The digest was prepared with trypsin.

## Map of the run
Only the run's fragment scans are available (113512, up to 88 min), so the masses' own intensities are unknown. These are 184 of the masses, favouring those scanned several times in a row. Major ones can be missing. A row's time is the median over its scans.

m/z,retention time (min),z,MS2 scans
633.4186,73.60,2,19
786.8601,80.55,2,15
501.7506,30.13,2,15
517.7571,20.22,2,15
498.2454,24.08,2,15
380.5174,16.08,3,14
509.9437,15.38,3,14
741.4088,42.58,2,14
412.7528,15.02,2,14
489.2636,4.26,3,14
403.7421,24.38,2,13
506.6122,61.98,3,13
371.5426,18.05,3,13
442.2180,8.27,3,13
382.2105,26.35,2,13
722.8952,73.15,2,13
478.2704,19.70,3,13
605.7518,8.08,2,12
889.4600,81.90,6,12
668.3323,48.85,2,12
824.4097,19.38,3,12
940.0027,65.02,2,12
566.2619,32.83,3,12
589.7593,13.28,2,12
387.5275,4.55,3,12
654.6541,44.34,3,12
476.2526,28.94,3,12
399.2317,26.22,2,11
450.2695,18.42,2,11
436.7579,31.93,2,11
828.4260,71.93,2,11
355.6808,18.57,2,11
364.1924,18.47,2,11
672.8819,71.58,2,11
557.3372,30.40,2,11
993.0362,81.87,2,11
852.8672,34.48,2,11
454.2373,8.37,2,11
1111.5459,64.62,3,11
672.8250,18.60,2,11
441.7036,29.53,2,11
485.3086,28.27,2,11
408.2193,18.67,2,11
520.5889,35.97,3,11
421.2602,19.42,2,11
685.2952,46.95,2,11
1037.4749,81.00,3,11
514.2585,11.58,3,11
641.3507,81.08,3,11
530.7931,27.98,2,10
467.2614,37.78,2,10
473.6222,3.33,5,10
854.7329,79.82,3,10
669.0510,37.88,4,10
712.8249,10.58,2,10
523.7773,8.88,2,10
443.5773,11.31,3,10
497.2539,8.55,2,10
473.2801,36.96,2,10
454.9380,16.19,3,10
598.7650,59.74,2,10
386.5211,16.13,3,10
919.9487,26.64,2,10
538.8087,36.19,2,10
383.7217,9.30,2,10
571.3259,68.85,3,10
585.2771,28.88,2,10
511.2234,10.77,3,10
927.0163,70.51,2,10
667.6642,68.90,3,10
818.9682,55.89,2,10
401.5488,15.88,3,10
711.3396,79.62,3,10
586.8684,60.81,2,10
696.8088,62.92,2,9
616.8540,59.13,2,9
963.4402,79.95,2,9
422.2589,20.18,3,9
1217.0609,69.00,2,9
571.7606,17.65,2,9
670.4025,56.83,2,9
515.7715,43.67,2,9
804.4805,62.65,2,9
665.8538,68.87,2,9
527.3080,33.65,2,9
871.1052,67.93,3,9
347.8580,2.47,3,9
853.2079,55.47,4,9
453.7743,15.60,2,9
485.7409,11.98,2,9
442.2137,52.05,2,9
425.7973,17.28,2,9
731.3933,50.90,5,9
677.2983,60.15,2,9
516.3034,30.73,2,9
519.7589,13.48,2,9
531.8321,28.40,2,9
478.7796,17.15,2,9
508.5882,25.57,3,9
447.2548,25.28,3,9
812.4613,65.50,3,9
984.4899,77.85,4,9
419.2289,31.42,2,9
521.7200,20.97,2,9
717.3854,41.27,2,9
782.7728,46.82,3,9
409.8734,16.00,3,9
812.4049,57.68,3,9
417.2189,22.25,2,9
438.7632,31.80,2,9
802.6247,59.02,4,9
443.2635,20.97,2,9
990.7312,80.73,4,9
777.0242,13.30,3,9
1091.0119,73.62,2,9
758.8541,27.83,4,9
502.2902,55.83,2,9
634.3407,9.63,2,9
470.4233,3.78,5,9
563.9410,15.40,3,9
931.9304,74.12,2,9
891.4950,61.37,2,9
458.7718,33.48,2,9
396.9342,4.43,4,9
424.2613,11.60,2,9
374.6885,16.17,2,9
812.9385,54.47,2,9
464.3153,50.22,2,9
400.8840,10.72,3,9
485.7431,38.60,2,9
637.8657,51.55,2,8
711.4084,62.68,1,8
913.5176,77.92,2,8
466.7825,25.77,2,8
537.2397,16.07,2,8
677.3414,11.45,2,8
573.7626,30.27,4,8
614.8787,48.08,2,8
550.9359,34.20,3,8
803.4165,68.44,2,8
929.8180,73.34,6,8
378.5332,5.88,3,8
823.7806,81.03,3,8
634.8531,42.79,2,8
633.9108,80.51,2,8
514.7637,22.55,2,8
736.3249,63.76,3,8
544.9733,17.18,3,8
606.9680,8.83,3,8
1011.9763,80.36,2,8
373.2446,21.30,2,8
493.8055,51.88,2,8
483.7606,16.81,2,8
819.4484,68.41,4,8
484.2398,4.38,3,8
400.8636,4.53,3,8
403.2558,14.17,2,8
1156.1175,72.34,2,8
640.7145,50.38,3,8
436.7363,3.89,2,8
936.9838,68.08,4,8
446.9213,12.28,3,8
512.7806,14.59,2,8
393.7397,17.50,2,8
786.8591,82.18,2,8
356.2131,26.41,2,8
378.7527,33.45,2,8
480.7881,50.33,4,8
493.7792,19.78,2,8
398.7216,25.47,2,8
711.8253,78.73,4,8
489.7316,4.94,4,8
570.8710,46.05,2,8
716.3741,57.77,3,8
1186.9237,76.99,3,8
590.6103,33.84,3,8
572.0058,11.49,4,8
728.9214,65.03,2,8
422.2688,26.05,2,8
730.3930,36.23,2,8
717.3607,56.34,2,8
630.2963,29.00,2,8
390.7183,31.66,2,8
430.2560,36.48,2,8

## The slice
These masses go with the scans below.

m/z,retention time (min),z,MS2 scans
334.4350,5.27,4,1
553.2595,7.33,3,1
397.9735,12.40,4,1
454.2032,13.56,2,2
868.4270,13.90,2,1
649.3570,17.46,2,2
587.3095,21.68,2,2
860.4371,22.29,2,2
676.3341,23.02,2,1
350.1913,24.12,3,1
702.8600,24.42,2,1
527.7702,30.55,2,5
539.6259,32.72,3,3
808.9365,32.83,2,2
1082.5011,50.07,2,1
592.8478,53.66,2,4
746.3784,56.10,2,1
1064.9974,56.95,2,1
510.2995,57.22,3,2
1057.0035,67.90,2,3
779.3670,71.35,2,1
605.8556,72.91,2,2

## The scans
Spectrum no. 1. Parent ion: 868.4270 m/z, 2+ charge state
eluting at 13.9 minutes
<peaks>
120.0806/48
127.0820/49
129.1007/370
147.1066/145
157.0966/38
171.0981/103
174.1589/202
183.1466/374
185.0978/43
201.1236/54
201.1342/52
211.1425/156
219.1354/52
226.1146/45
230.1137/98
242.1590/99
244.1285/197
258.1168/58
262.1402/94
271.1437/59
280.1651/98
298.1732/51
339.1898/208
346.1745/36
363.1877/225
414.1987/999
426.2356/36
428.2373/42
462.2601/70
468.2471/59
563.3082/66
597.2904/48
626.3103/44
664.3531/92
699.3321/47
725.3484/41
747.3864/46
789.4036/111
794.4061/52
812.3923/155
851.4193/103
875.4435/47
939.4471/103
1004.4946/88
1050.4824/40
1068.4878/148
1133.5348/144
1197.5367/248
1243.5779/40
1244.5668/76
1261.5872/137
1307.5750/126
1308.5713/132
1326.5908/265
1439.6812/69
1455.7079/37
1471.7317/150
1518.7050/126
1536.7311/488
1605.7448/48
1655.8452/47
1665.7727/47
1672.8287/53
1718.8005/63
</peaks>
Likeliest peptide: ISPIQEEQM(+15.99)TTVTDK
Chance of being right: 0.99
Peak labels: 262.14 [y2], 363.19 [y3], 462.26 [y4], 563.31 [y5], 664.35 [y6], 939.45 [y8], 1068.49 [y9], 1197.54 [y10], 201.12 [b2], 298.17 [b3], 244.13 [y2-H2O], 747.39 [y7-CH4SO], 875.44 [y8-CH4SO], 1004.49 [y9-CH4SO], 1050.48 [y9-H2O], 1133.53 [y10-CH4SO], 1261.59 [y11-CH4SO], 1307.58 [y11-H2O], 1308.57 [y11-NH3], 1471.73 [y13-CH4SO], 1518.71 [y13-NH3], 1605.74 [y14-NH3], 280.17 [b3-H2O], 426.24 [SPIQ internal], 468.25 [PIQE internal], 597.29 [PIQEE internal], 725.35 [PIQEEQ internal]

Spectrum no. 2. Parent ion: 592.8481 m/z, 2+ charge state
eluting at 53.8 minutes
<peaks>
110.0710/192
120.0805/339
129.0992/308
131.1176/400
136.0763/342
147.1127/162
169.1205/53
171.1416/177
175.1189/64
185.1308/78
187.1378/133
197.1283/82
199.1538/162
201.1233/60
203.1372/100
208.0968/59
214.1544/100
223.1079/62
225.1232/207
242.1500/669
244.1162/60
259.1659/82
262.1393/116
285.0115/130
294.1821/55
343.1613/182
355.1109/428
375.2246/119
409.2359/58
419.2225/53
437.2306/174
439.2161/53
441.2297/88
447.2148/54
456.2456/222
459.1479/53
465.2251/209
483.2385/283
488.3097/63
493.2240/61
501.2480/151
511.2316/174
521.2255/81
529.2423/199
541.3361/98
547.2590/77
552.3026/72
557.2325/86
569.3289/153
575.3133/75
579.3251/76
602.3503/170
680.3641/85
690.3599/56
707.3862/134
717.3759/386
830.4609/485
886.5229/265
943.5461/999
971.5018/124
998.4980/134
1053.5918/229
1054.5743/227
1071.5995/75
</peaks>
Likeliest peptide: IQLIDNLLDK
Chance of being right: 0.99
Peak labels: 147.11 [y1], 262.14 [y2], 375.22 [y3], 488.31 [y4], 602.35 [y5], 717.38 [y6], 830.46 [y7], 943.55 [y8], 1071.60 [y9], 242.15 [b2], 1053.59 [y9-H2O], 1054.57 [y9-NH3], 225.12 [b2-NH3], 680.36 [b6-NH3], 214.15 [a2], 343.16 [IDN internal], 456.25 [LIDN internal]

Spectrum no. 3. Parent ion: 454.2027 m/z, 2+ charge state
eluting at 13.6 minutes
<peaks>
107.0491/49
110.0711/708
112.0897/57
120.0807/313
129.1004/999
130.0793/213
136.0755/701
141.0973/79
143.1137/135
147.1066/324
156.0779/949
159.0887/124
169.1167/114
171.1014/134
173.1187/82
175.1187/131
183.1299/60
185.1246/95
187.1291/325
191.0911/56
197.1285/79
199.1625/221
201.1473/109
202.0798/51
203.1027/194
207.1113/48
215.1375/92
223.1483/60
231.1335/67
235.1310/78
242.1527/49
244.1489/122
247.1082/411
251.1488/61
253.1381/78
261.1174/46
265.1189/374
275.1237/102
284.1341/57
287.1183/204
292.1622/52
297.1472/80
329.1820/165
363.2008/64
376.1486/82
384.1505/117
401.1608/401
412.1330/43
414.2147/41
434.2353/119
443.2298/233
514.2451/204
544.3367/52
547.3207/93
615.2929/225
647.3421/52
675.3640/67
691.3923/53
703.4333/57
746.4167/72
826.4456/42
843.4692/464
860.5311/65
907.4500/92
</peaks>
Likeliest peptide: EYTINMH
Chance of being right: 0.98
Peak labels: 156.08 [y1], 287.12 [y2], 401.16 [y3], 514.25 [y4], 615.29 [y5], 376.15 [b3-H2O], 265.12 [a2], 329.18 [TIN internal], 110.07 [Imm-H], 136.08 [Imm-Y]

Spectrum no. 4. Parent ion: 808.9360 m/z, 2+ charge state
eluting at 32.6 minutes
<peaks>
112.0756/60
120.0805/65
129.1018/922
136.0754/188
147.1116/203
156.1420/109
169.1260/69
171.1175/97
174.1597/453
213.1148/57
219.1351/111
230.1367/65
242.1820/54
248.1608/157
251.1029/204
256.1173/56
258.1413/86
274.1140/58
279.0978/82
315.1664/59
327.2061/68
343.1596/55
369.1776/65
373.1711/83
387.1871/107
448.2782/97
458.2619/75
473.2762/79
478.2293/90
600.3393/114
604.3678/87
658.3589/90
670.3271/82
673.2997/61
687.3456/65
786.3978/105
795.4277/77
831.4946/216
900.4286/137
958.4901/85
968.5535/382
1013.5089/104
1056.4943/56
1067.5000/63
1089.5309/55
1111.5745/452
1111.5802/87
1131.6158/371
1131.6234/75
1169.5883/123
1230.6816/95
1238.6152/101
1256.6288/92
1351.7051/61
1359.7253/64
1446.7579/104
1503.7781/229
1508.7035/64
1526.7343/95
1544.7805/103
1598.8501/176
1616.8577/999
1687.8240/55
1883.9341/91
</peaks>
Likeliest peptide: IGSEVYHNLK(+27.99)SLTK
Chance of being right: 0.90
Peak labels: 147.11 [y1], 248.16 [y2], 448.28 [y4], 604.37 [y5], 831.49 [y7], 968.55 [y8], 1131.62 [y9], 1230.68 [y10], 1359.73 [y11], 1446.76 [y12], 1503.78 [y13], 258.14 [b3], 387.19 [b4], 900.43 [b8], 1013.51 [b9], 1169.59 [b10], 1256.63 [b11], 129.10 [y1-H2O], 369.18 [b4-H2O], 1238.62 [b11-H2O], 1351.71 [b12-H2O], 1616.86 [parent], 373.17 [GSEV internal], 458.26 [K(+27.99)SLT internal], 136.08 [Imm-Y]

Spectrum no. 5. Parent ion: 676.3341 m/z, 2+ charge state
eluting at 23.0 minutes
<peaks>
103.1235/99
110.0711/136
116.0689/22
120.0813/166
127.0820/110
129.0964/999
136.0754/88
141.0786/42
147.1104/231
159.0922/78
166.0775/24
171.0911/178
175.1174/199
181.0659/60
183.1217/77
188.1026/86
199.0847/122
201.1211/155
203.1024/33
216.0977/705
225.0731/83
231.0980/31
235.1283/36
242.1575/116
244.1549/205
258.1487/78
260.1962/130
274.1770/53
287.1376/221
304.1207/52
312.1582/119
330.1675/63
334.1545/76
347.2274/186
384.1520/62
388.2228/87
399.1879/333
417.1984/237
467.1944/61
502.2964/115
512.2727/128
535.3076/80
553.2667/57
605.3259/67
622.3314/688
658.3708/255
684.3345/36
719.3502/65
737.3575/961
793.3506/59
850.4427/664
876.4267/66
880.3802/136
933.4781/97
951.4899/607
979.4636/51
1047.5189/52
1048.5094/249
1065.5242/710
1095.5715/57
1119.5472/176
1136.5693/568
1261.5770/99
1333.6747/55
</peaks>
Likeliest peptide: TNANTLDSFNVR
Chance of being right: 0.99
Peak labels: 175.12 [y1], 622.33 [y5], 737.36 [y6], 850.44 [y7], 951.49 [y8], 1065.52 [y9], 1136.57 [y10], 216.10 [b2], 287.14 [b3], 719.35 [y6-H2O], 933.48 [y8-H2O], 1047.52 [y9-H2O], 1048.51 [y9-NH3], 1119.55 [y10-NH3], 384.15 [b4-NH3], 188.10 [a2], 312.16 [TLD-H2O internal], 330.17 [TLD internal], 417.20 [TLDS internal], 120.08 [Imm-F]

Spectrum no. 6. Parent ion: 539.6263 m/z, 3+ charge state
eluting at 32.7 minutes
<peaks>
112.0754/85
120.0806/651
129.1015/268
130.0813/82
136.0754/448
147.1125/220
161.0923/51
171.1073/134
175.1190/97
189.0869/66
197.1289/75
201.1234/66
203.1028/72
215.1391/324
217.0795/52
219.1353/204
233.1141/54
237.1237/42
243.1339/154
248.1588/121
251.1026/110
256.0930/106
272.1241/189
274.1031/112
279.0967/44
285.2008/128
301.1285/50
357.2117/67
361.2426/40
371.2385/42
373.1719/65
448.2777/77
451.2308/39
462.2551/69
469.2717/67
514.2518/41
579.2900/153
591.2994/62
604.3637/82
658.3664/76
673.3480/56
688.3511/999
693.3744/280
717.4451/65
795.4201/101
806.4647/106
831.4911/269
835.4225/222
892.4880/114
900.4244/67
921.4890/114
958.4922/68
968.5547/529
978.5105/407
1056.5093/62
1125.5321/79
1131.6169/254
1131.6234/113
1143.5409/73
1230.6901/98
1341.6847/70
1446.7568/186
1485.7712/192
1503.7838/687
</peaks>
Same neutral mass as scan 4, in a different charge state and at about the same time. Shared peaks include that scan's y4, y5, y7, y8, y9, y10, y12 and y13.
Likeliest peptide: IGSEVYHNLK(+27.99)SLTK
Chance of being right: 0.90
Peak labels: 147.11 [y1], 248.16 [y2], 361.24 [y3], 448.28 [y4], 604.36 [y5], 717.45 [y6], 831.49 [y7], 968.55 [y8], 1131.62 [y9], 1230.69 [y10], 1446.76 [y12], 1503.78 [y13], 900.42 [b8], 129.10 [y1-H2O], 1485.77 [y13-H2O], 256.09 [GSE-H2O internal], 274.10 [GSE internal], 357.21 [LK(+27.99)S internal], 373.17 [GSEV internal], 136.08 [Imm-Y]

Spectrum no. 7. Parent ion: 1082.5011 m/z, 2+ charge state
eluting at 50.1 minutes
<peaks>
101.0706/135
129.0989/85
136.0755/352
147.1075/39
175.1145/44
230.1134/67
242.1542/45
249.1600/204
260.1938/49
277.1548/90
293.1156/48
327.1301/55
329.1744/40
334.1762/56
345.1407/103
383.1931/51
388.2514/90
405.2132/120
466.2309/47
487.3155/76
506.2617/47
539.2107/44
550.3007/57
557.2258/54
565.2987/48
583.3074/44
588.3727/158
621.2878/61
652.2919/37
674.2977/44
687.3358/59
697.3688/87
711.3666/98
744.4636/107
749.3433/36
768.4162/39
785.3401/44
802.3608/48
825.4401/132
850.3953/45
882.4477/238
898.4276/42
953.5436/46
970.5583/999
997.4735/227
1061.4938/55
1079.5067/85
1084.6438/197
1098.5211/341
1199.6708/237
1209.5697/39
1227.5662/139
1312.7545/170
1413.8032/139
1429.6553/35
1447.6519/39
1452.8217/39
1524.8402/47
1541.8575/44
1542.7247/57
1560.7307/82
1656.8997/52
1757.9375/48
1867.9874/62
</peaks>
Likeliest peptide: no reliable match

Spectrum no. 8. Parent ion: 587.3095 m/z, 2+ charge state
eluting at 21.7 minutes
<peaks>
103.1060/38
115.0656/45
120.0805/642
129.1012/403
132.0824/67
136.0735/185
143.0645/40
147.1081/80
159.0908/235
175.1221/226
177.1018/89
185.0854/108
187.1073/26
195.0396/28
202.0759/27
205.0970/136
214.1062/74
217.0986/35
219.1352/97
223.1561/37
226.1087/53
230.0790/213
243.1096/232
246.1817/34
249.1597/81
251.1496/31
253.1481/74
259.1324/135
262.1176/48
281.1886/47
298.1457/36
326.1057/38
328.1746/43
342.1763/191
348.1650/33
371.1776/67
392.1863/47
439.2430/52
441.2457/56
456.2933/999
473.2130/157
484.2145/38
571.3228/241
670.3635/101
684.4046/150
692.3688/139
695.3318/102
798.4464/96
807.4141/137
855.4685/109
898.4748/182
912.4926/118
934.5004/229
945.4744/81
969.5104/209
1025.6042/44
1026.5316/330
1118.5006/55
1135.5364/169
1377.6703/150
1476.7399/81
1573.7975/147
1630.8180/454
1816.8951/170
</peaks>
Likeliest peptide: FGGGGNLDPALR
Chance of being right: 0.90
Peak labels: 456.29 [y4], 571.32 [y5], 684.40 [y6], 798.45 [y7], 855.47 [y8], 912.49 [y9], 969.51 [y10], 1026.53 [y11], 205.10 [b2], 262.12 [b3], 177.10 [a2], 342.18 [GGNL internal], 120.08 [Imm-F]

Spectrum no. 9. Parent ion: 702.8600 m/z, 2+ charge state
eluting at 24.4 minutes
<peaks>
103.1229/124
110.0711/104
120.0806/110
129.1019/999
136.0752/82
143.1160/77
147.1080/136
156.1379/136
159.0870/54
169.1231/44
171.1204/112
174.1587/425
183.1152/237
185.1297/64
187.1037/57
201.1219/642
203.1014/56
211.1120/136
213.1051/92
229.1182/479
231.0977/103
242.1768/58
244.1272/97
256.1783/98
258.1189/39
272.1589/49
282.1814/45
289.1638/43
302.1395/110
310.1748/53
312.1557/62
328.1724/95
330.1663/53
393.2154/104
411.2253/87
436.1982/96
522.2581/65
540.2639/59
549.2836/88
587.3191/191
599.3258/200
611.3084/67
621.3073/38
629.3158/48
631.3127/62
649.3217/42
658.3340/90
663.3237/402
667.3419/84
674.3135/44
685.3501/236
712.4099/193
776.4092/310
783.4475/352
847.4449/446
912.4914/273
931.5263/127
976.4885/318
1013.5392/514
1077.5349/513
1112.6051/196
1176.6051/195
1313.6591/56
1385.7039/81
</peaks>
Likeliest peptide: EVVTEAINIM(+15.99)NR
Chance of being right: 0.99
Peak labels: 289.16 [y2], 436.20 [y3], 549.28 [y4], 663.32 [y5], 776.41 [y6], 847.44 [y7], 976.49 [y8], 1077.53 [y9], 1176.61 [y10], 229.12 [b2], 629.32 [b6], 599.33 [y5-CH4SO], 712.41 [y6-CH4SO], 783.45 [y7-CH4SO], 912.49 [y8-CH4SO], 1013.54 [y9-CH4SO], 1112.61 [y10-CH4SO], 310.17 [b3-H2O], 411.23 [b4-H2O], 540.26 [b5-H2O], 611.31 [b6-H2O], 201.12 [a2], 312.16 [VTE-H2O internal], 330.17 [VTE internal]

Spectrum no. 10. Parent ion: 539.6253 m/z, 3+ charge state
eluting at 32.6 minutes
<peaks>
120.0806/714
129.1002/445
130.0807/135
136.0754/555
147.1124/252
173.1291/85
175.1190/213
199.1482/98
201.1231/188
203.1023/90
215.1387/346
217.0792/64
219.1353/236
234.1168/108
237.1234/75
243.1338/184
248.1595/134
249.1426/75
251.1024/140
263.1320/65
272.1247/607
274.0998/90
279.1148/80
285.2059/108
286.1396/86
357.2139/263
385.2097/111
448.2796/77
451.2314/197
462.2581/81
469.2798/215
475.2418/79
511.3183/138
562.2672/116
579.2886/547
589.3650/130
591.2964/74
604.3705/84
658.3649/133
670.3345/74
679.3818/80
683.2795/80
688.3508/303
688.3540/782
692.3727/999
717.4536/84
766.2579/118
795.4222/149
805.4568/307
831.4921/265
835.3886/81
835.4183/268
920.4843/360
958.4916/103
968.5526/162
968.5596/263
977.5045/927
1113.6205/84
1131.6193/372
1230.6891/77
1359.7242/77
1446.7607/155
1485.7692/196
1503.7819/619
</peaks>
The same precursor as scan 6 and at about the same time. Shared peaks include that scan's y5, y6, y7, y8, y9, y10, y12 and y13.
Likeliest peptide: IGSEVYHNLK(+27.99)SLTK
Chance of being right: 0.90
Peak labels: 147.11 [y1], 248.16 [y2], 448.28 [y4], 604.37 [y5], 717.45 [y6], 831.49 [y7], 968.55 [y8], 1131.62 [y9], 1230.69 [y10], 1359.72 [y11], 1446.76 [y12], 1503.78 [y13], 1113.62 [y9-H2O], 1485.77 [y13-H2O], 357.21 [LK(+27.99)S internal], 136.08 [Imm-Y]

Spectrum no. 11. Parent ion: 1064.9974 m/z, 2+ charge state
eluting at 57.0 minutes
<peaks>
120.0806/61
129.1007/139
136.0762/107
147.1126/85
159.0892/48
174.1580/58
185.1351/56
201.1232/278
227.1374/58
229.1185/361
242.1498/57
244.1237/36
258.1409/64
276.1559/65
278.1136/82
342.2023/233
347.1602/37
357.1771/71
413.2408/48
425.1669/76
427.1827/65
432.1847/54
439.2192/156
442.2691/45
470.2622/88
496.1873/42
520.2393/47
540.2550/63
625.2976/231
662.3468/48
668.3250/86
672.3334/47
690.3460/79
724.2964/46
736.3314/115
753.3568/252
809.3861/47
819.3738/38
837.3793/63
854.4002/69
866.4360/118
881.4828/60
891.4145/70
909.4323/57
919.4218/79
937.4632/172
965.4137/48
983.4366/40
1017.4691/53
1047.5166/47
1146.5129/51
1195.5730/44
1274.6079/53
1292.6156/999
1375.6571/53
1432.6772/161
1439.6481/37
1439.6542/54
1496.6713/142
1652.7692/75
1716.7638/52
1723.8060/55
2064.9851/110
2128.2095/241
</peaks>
Likeliest peptide: DILAGYGM(+15.99)PEEAIQWYEK
Chance of being right: 0.99
Peak labels: 147.11 [y1], 276.16 [y2], 439.22 [y3], 625.30 [y4], 753.36 [y5], 866.44 [y6], 1195.57 [y9], 1292.62 [y10], 1439.65 [y11], 1496.67 [y12], 1716.76 [y14], 229.12 [b2], 342.20 [b3], 413.24 [b4], 470.26 [b5], 690.35 [b7], 837.38 [b8], 129.10 [y1-H2O], 736.33 [y5-NH3], 1274.61 [y10-H2O], 1375.66 [y11-CH4SO], 1432.68 [y12-CH4SO], 1652.77 [y14-CH4SO], 1723.81 [y15-CH4SO], 672.33 [b7-H2O], 819.37 [b8-H2O], 201.12 [a2], 442.27 [a5], 662.35 [a7], 809.39 [a8], 242.15 [IQ internal], 278.11 [GYG internal], 427.18 [PEEA internal], 668.33 [PEEAIQ internal], 136.08 [Imm-Y], 159.09 [Imm-W]

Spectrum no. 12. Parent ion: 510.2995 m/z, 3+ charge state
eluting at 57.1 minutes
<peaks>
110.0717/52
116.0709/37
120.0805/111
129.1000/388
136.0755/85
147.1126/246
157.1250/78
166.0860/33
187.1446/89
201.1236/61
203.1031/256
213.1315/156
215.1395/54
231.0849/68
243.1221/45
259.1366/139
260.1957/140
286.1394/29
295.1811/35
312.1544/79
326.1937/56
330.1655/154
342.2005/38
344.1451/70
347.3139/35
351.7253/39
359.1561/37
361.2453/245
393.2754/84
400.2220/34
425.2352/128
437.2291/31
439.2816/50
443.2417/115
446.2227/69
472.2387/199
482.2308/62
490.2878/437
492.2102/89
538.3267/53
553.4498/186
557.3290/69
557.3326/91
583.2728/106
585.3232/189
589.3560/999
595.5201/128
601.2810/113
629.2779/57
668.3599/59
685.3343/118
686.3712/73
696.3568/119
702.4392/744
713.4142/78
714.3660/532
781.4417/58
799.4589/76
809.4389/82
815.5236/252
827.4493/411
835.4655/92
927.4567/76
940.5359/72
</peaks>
Likeliest peptide: LKDDLELLVETIK
Chance of being right: 0.99
Peak labels: 147.11 [y1], 260.20 [y2], 361.25 [y3], 490.29 [y4], 589.36 [y5], 295.18 [y5²⁺], 702.44 [y6], 351.73 [y6²⁺], 815.52 [y7], 472.24 [b4], 585.32 [b5], 714.37 [b6], 827.45 [b7], 940.54 [b8], 696.36 [b6-H2O], 809.44 [b7-H2O], 557.33 [a5], 686.37 [a6], 799.46 [a7], 187.14 [TI-CO internal], 215.14 [TI internal], 312.15 [VET-H2O internal], 330.17 [VET internal], 342.20 [LVE internal], 344.15 [DDL internal], 359.16 [KDD internal]

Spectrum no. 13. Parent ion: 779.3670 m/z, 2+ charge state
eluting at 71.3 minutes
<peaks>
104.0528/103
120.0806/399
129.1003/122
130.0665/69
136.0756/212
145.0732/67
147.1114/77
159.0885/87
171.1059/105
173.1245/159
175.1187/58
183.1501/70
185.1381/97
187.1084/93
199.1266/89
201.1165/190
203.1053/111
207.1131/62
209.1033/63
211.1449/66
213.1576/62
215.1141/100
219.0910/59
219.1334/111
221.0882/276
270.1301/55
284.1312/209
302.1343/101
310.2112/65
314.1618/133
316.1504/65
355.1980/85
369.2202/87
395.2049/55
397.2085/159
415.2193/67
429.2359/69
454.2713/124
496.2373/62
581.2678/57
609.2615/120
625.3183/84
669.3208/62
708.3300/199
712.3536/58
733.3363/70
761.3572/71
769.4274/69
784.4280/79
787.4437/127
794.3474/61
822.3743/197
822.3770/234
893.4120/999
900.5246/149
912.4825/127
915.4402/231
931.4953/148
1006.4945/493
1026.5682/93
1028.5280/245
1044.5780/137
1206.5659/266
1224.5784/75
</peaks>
Likeliest peptide: AHN(+0.98)GDIVNAIMSLSD
Chance of being right: 0.90
Peak labels: 209.10 [b2], 609.26 [b6], 708.33 [b7], 822.37 [b8], 893.41 [b9], 1006.49 [b10], 1224.58 [b12], 316.15 [y3-H2O], 1206.57 [b12-H2O], 581.27 [a6], 104.05 [Imm-M]

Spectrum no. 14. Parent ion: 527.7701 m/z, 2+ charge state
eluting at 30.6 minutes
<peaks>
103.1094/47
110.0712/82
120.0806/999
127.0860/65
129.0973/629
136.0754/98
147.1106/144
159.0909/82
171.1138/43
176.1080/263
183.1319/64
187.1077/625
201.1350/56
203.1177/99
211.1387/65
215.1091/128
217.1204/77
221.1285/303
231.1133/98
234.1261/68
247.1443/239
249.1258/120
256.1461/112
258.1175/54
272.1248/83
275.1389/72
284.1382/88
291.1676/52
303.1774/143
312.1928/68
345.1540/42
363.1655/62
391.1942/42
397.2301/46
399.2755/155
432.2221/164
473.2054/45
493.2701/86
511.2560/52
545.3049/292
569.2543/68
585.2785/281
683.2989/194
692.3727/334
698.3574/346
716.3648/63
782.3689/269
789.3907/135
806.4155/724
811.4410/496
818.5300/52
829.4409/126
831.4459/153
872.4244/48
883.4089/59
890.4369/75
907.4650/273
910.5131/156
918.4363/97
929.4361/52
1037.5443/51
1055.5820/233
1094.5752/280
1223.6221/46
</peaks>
Likeliest peptide: FTNFLEQR
Chance of being right: 0.99
Peak labels: 303.18 [y2], 432.22 [y3], 545.30 [y4], 692.37 [y5], 806.42 [y6], 907.47 [y7], 249.13 [b2], 363.17 [b3], 789.39 [y6-NH3], 890.44 [y7-NH3], 231.11 [b2-H2O], 345.15 [b3-H2O], 221.13 [a2], 120.08 [Imm-F]

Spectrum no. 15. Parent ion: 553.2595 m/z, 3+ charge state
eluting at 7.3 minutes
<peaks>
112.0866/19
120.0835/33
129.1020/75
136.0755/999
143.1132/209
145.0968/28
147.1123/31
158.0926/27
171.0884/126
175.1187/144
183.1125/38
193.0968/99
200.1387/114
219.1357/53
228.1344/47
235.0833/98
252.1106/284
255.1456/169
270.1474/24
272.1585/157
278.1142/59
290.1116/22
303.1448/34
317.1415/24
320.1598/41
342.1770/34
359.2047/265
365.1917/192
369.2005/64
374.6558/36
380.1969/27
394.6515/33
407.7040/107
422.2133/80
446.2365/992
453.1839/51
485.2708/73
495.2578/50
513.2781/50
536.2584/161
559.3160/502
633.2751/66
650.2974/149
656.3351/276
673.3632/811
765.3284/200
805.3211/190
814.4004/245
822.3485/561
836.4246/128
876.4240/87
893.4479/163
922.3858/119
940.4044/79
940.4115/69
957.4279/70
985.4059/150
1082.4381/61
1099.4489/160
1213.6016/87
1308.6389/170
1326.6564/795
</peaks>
Likeliest peptide: NHLGNNDGYNLSSPR
Chance of being right: 0.99
Peak labels: 175.12 [y1], 359.20 [y3], 446.24 [y4], 559.32 [y5], 673.36 [y6], 836.42 [y7], 893.45 [y8], 252.11 [b2], 365.19 [b3], 422.21 [b4], 536.26 [b5], 650.30 [b6], 765.33 [b7], 822.35 [b8], 985.41 [b9], 1099.45 [b10], 158.09 [y1-NH3], 255.15 [y2-NH3], 342.18 [y3-NH3], 656.34 [y6-NH3], 876.42 [y8-NH3], 235.08 [b2-NH3], 633.28 [b6-NH3], 317.14 [b6-NH3²⁺], 374.66 [b7-NH3²⁺], 805.32 [b8-NH3], 1082.44 [b10-NH3], 200.14 [NL-CO internal], 228.13 [NL internal], 278.11 [YN internal], 112.09 [Imm-R-NH3], 136.08 [Imm-Y]

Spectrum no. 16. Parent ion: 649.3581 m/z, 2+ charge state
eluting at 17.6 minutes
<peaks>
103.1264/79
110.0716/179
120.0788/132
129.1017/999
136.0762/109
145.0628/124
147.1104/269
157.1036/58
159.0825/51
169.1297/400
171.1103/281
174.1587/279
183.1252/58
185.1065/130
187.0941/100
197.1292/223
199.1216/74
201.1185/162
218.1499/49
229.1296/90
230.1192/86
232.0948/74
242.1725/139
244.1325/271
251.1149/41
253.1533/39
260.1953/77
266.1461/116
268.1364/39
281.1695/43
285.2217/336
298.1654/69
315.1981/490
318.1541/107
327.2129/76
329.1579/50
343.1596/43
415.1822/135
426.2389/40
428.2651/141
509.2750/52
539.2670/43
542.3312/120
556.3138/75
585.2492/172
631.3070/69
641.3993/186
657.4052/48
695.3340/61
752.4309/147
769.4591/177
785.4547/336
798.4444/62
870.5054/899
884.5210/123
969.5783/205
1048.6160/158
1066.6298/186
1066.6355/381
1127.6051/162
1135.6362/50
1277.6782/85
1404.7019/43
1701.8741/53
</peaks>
Likeliest peptide: SGSPVTQVNLPAK
Chance of being right: 0.99
Peak labels: 147.11 [y1], 218.15 [y2], 315.20 [y3], 542.33 [y5], 641.40 [y6], 769.46 [y7], 870.51 [y8], 969.58 [y9], 1066.63 [y10], 145.06 [b2], 232.09 [b3], 129.10 [y1-H2O], 752.43 [y7-NH3], 1048.62 [y10-H2O], 1135.64 [y11-H2O], 426.24 [PVTQ internal]

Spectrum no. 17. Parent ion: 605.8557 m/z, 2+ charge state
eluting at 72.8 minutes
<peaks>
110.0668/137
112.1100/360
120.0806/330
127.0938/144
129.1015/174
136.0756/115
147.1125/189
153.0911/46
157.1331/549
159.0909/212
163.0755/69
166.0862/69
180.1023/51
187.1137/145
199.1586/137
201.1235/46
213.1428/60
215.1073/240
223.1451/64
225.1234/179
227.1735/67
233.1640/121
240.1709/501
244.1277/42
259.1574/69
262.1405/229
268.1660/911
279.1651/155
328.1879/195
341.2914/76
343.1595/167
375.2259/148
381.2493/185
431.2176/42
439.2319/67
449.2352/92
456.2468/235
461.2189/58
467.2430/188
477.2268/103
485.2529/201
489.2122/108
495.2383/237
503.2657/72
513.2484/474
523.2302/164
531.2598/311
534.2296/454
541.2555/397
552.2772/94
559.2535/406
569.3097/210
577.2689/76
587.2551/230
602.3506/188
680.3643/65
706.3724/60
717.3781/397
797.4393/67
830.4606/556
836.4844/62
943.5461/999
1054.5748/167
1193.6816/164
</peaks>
Relative to scan 2, this peptide measures about 26.02 Da heavier. Recurring here: scan 2's y1, y2, y3, y5, y6, y7 and y8. Moved by the same mass: scan 2's b2 to 268.17.
Likeliest peptide: (+26.02)-IQLIDNLLDK
Chance of being right: 0.85
Peak labels: 147.11 [y1], 262.14 [y2], 375.23 [y3], 602.35 [y5], 717.38 [y6], 830.46 [y7], 943.55 [y8], 268.17 [b2], 381.25 [b3], 836.48 [b7], 129.10 [y1-H2O], 244.13 [y2-H2O], 1054.57 [y9-NH3], 706.37 [b6-NH3], 112.11 [a1], 240.17 [a2], 343.16 [IDN internal], 456.25 [LIDN internal]

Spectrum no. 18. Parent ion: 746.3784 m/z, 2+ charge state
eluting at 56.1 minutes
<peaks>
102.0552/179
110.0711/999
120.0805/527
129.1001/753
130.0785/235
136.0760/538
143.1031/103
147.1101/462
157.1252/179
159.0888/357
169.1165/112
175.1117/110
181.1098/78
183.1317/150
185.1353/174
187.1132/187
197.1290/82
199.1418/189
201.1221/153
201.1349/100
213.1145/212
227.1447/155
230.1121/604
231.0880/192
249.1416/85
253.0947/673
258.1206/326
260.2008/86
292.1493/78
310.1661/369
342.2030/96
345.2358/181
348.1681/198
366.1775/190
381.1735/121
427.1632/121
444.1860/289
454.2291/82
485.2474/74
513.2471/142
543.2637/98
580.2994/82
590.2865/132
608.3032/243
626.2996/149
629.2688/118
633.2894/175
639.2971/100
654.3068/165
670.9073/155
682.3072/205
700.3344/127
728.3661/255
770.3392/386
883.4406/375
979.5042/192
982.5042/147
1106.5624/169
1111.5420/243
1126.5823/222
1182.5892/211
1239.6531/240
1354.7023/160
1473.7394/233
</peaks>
Likeliest peptide: HDLFQEIVEAYK
Chance of being right: 0.99
Peak labels: 147.11 [y1], 979.50 [y8], 1126.58 [y9], 1239.65 [y10], 1354.70 [y11], 253.09 [b2], 366.18 [b3], 513.25 [b4], 770.34 [b6], 883.44 [b7], 982.50 [b8], 1111.54 [b9], 1182.59 [b10], 348.17 [b3-H2O], 342.20 [EIV internal], 102.06 [Imm-E], 110.07 [Imm-H], 120.08 [Imm-F], 136.08 [Imm-Y]

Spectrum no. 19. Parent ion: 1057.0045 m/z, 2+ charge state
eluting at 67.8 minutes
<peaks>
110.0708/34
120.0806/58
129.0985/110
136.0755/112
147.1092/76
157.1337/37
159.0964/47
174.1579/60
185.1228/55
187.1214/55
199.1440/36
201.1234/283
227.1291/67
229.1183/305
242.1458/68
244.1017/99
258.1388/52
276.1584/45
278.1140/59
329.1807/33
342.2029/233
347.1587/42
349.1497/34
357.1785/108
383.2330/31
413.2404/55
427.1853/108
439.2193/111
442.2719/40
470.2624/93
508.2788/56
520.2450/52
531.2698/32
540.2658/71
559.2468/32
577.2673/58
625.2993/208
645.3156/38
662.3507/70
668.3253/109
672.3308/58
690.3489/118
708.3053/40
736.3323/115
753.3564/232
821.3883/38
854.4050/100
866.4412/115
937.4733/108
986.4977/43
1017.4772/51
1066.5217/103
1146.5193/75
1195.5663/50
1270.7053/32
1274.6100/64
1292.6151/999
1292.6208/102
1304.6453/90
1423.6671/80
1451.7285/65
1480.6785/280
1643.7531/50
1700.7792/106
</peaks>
Against scan 11, this peptide measures about 15.99 Da lighter. Recurring here: that scan's b7, y2, y3, y4, y5, y6, y9 and y10. Moved by the same mass: scan 11's b8 to 821.39, y11 to 1423.67, y12 to 1480.68, y14 to 1700.78.
Likeliest peptide: DILAGYGMPEEAIQWYEK
Chance of being right: 0.99
Peak labels: 276.16 [y2], 439.22 [y3], 625.30 [y4], 753.36 [y5], 866.44 [y6], 937.47 [y7], 1066.52 [y8], 1195.57 [y9], 1292.62 [y10], 1423.67 [y11], 1480.68 [y12], 1643.75 [y13], 1700.78 [y14], 229.12 [b2], 342.20 [b3], 413.24 [b4], 470.26 [b5], 690.35 [b7], 821.39 [b8], 736.33 [y5-NH3], 1274.61 [y10-H2O], 672.33 [b7-H2O], 201.12 [a2], 662.35 [a7], 278.11 [GYG internal], 349.15 [AGYG internal], 427.19 [PEEA internal], 540.27 [PEEAI internal], 668.33 [PEEAIQ internal], 136.08 [Imm-Y]

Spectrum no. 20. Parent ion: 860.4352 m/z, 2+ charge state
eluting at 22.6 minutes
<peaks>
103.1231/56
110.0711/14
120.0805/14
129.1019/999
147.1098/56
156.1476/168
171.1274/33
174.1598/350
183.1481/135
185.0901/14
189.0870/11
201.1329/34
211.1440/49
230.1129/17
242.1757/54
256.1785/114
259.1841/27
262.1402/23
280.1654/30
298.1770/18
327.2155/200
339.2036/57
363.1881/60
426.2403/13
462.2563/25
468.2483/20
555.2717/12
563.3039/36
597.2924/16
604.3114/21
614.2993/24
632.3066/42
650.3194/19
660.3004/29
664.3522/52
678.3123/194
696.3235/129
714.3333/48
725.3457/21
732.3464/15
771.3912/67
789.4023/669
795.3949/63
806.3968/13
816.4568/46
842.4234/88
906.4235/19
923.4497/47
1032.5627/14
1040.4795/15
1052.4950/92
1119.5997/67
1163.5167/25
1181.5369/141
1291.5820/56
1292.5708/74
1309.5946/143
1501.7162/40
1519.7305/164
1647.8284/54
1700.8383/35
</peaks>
Compared with scan 1, the neutral mass is about 15.98 Da lighter. Recurring here: that scan's b3, y2, y3, y4, y5 and y6. Shifted by that mass: that scan's y8 to 923.45, y9 to 1052.50, y10 to 1181.54.
Likeliest peptide: ISPIQEEQMTTVTDK
Chance of being right: 0.90
Peak labels: 262.14 [y2], 363.19 [y3], 462.26 [y4], 563.30 [y5], 664.35 [y6], 795.39 [y7], 923.45 [y8], 1052.50 [y9], 1181.54 [y10], 1309.59 [y11], 1519.73 [y13], 298.18 [b3], 129.10 [y1-H2O], 906.42 [y8-NH3], 1163.52 [y10-H2O], 1291.58 [y11-H2O], 1292.57 [y11-NH3], 1501.72 [y13-H2O], 280.17 [b3-H2O], 339.20 [PIQ internal], 468.25 [PIQE internal], 597.29 [PIQEE internal], 725.35 [PIQEEQ internal]

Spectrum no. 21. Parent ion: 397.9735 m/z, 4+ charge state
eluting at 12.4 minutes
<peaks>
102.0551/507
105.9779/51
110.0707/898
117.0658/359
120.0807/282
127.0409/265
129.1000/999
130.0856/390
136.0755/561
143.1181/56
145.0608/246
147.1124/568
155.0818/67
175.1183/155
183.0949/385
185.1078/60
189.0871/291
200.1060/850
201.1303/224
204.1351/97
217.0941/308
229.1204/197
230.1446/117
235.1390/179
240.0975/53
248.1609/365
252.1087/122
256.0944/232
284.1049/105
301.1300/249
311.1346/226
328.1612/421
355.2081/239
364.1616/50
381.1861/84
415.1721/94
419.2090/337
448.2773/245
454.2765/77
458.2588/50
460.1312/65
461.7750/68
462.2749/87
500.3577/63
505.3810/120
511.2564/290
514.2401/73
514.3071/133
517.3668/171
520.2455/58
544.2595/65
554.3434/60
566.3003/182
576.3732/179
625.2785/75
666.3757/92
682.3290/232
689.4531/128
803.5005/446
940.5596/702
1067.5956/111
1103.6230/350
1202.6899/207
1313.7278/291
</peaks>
Compared with scan 10, this peptide measures about 27.99 Da lighter. Recurring here: that scan's y1, y2 and y4. Shifted by that mass: that scan's y5 to 576.37, y6 to 689.45, y7 to 803.50, y8 to 940.56, y9 to 1103.62.
Likeliest peptide: IGSEVYHNLKSLTK
Chance of being right: 0.99
Peak labels: 147.11 [y1], 248.16 [y2], 448.28 [y4], 576.37 [y5], 689.45 [y6], 803.50 [y7], 940.56 [y8], 1103.62 [y9], 1202.69 [y10], 666.38 [y11²⁺], 130.09 [y1-NH3], 461.78 [y8-H2O²⁺], 462.27 [y8-NH3²⁺], 1313.73 [y11-H2O], 143.12 [a2], 415.17 [YHN internal], 514.24 [VYHN internal], 102.06 [Imm-E], 110.07 [Imm-H], 136.08 [Imm-Y]

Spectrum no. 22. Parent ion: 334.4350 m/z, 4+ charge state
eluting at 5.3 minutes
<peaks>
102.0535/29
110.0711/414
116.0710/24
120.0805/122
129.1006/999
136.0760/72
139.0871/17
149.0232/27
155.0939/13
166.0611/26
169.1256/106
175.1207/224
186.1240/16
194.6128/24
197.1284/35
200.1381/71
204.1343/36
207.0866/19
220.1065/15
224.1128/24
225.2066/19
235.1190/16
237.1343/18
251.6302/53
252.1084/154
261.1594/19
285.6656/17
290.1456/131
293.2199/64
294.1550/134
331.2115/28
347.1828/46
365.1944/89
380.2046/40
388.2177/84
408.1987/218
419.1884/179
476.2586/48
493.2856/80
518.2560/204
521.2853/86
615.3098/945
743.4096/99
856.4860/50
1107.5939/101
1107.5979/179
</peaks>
Likeliest peptide: AGVHNIKPVEDR
Chance of being right: 0.99
Peak labels: 175.12 [y1], 290.15 [y2], 419.19 [y3], 518.26 [y4], 615.31 [y5], 743.41 [y6], 856.49 [y7], 1107.59 [y9], 365.19 [b4], 347.18 [b4-H2O], 200.14 [a3], 197.13 [PV internal], 224.11 [HN-CO internal], 237.13 [VH internal], 252.11 [HN internal], 294.16 [GVH internal], 408.20 [GVHN internal], 493.29 [HNIK internal], 102.05 [Imm-E], 110.07 [Imm-H]

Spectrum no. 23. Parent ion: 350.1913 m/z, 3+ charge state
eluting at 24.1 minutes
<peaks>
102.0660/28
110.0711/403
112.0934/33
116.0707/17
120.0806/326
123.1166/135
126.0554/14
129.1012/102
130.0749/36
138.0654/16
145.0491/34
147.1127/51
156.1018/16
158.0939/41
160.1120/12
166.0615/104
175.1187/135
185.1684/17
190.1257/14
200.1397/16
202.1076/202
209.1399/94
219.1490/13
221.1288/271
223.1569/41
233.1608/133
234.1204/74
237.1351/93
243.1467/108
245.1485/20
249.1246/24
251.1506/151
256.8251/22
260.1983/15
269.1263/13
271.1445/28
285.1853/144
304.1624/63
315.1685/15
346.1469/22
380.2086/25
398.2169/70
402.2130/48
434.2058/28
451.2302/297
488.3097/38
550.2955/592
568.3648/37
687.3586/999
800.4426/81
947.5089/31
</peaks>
Likeliest peptide: TFIHVFER
Chance of being right: 0.99
Peak labels: 175.12 [y1], 304.16 [y2], 451.23 [y3], 550.30 [y4], 687.36 [y5], 800.44 [y6], 947.51 [y7], 249.12 [b2], 158.09 [y1-NH3], 434.21 [y3-NH3], 221.13 [a2], 209.14 [HV-CO internal], 223.16 [IH-CO internal], 237.14 [HV internal], 251.15 [IH internal], 398.22 [FIH internal], 110.07 [Imm-H], 120.08 [Imm-F]

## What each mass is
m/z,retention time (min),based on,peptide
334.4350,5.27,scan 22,AGVHNIKPVEDR
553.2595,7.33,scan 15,NHLGNNDGYNLSSPR
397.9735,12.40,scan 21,IGSEVYHNLKSLTK
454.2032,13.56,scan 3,EYTINMH
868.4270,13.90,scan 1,ISPIQEEQM(+15.99)TTVTDK
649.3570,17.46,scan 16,SGSPVTQVNLPAK
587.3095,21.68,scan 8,FGGGGNLDPALR
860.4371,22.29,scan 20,ISPIQEEQMTTVTDK
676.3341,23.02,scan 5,TNANTLDSFNVR
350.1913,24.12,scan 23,TFIHVFER
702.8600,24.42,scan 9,EVVTEAINIM(+15.99)NR
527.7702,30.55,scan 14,FTNFLEQR
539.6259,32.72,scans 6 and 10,IGSEVYHNLK(+27.99)SLTK
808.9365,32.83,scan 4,IGSEVYHNLK(+27.99)SLTK
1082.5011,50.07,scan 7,unlabelled
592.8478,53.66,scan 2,IQLIDNLLDK
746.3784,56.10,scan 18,HDLFQEIVEAYK
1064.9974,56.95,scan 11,DILAGYGM(+15.99)PEEAIQWYEK
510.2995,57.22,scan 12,LKDDLELLVETIK
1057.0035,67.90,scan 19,DILAGYGMPEEAIQWYEK
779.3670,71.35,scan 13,AHN(+0.98)GDIVNAIMSLSD
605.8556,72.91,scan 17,(+26.02)-IQLIDNLLDK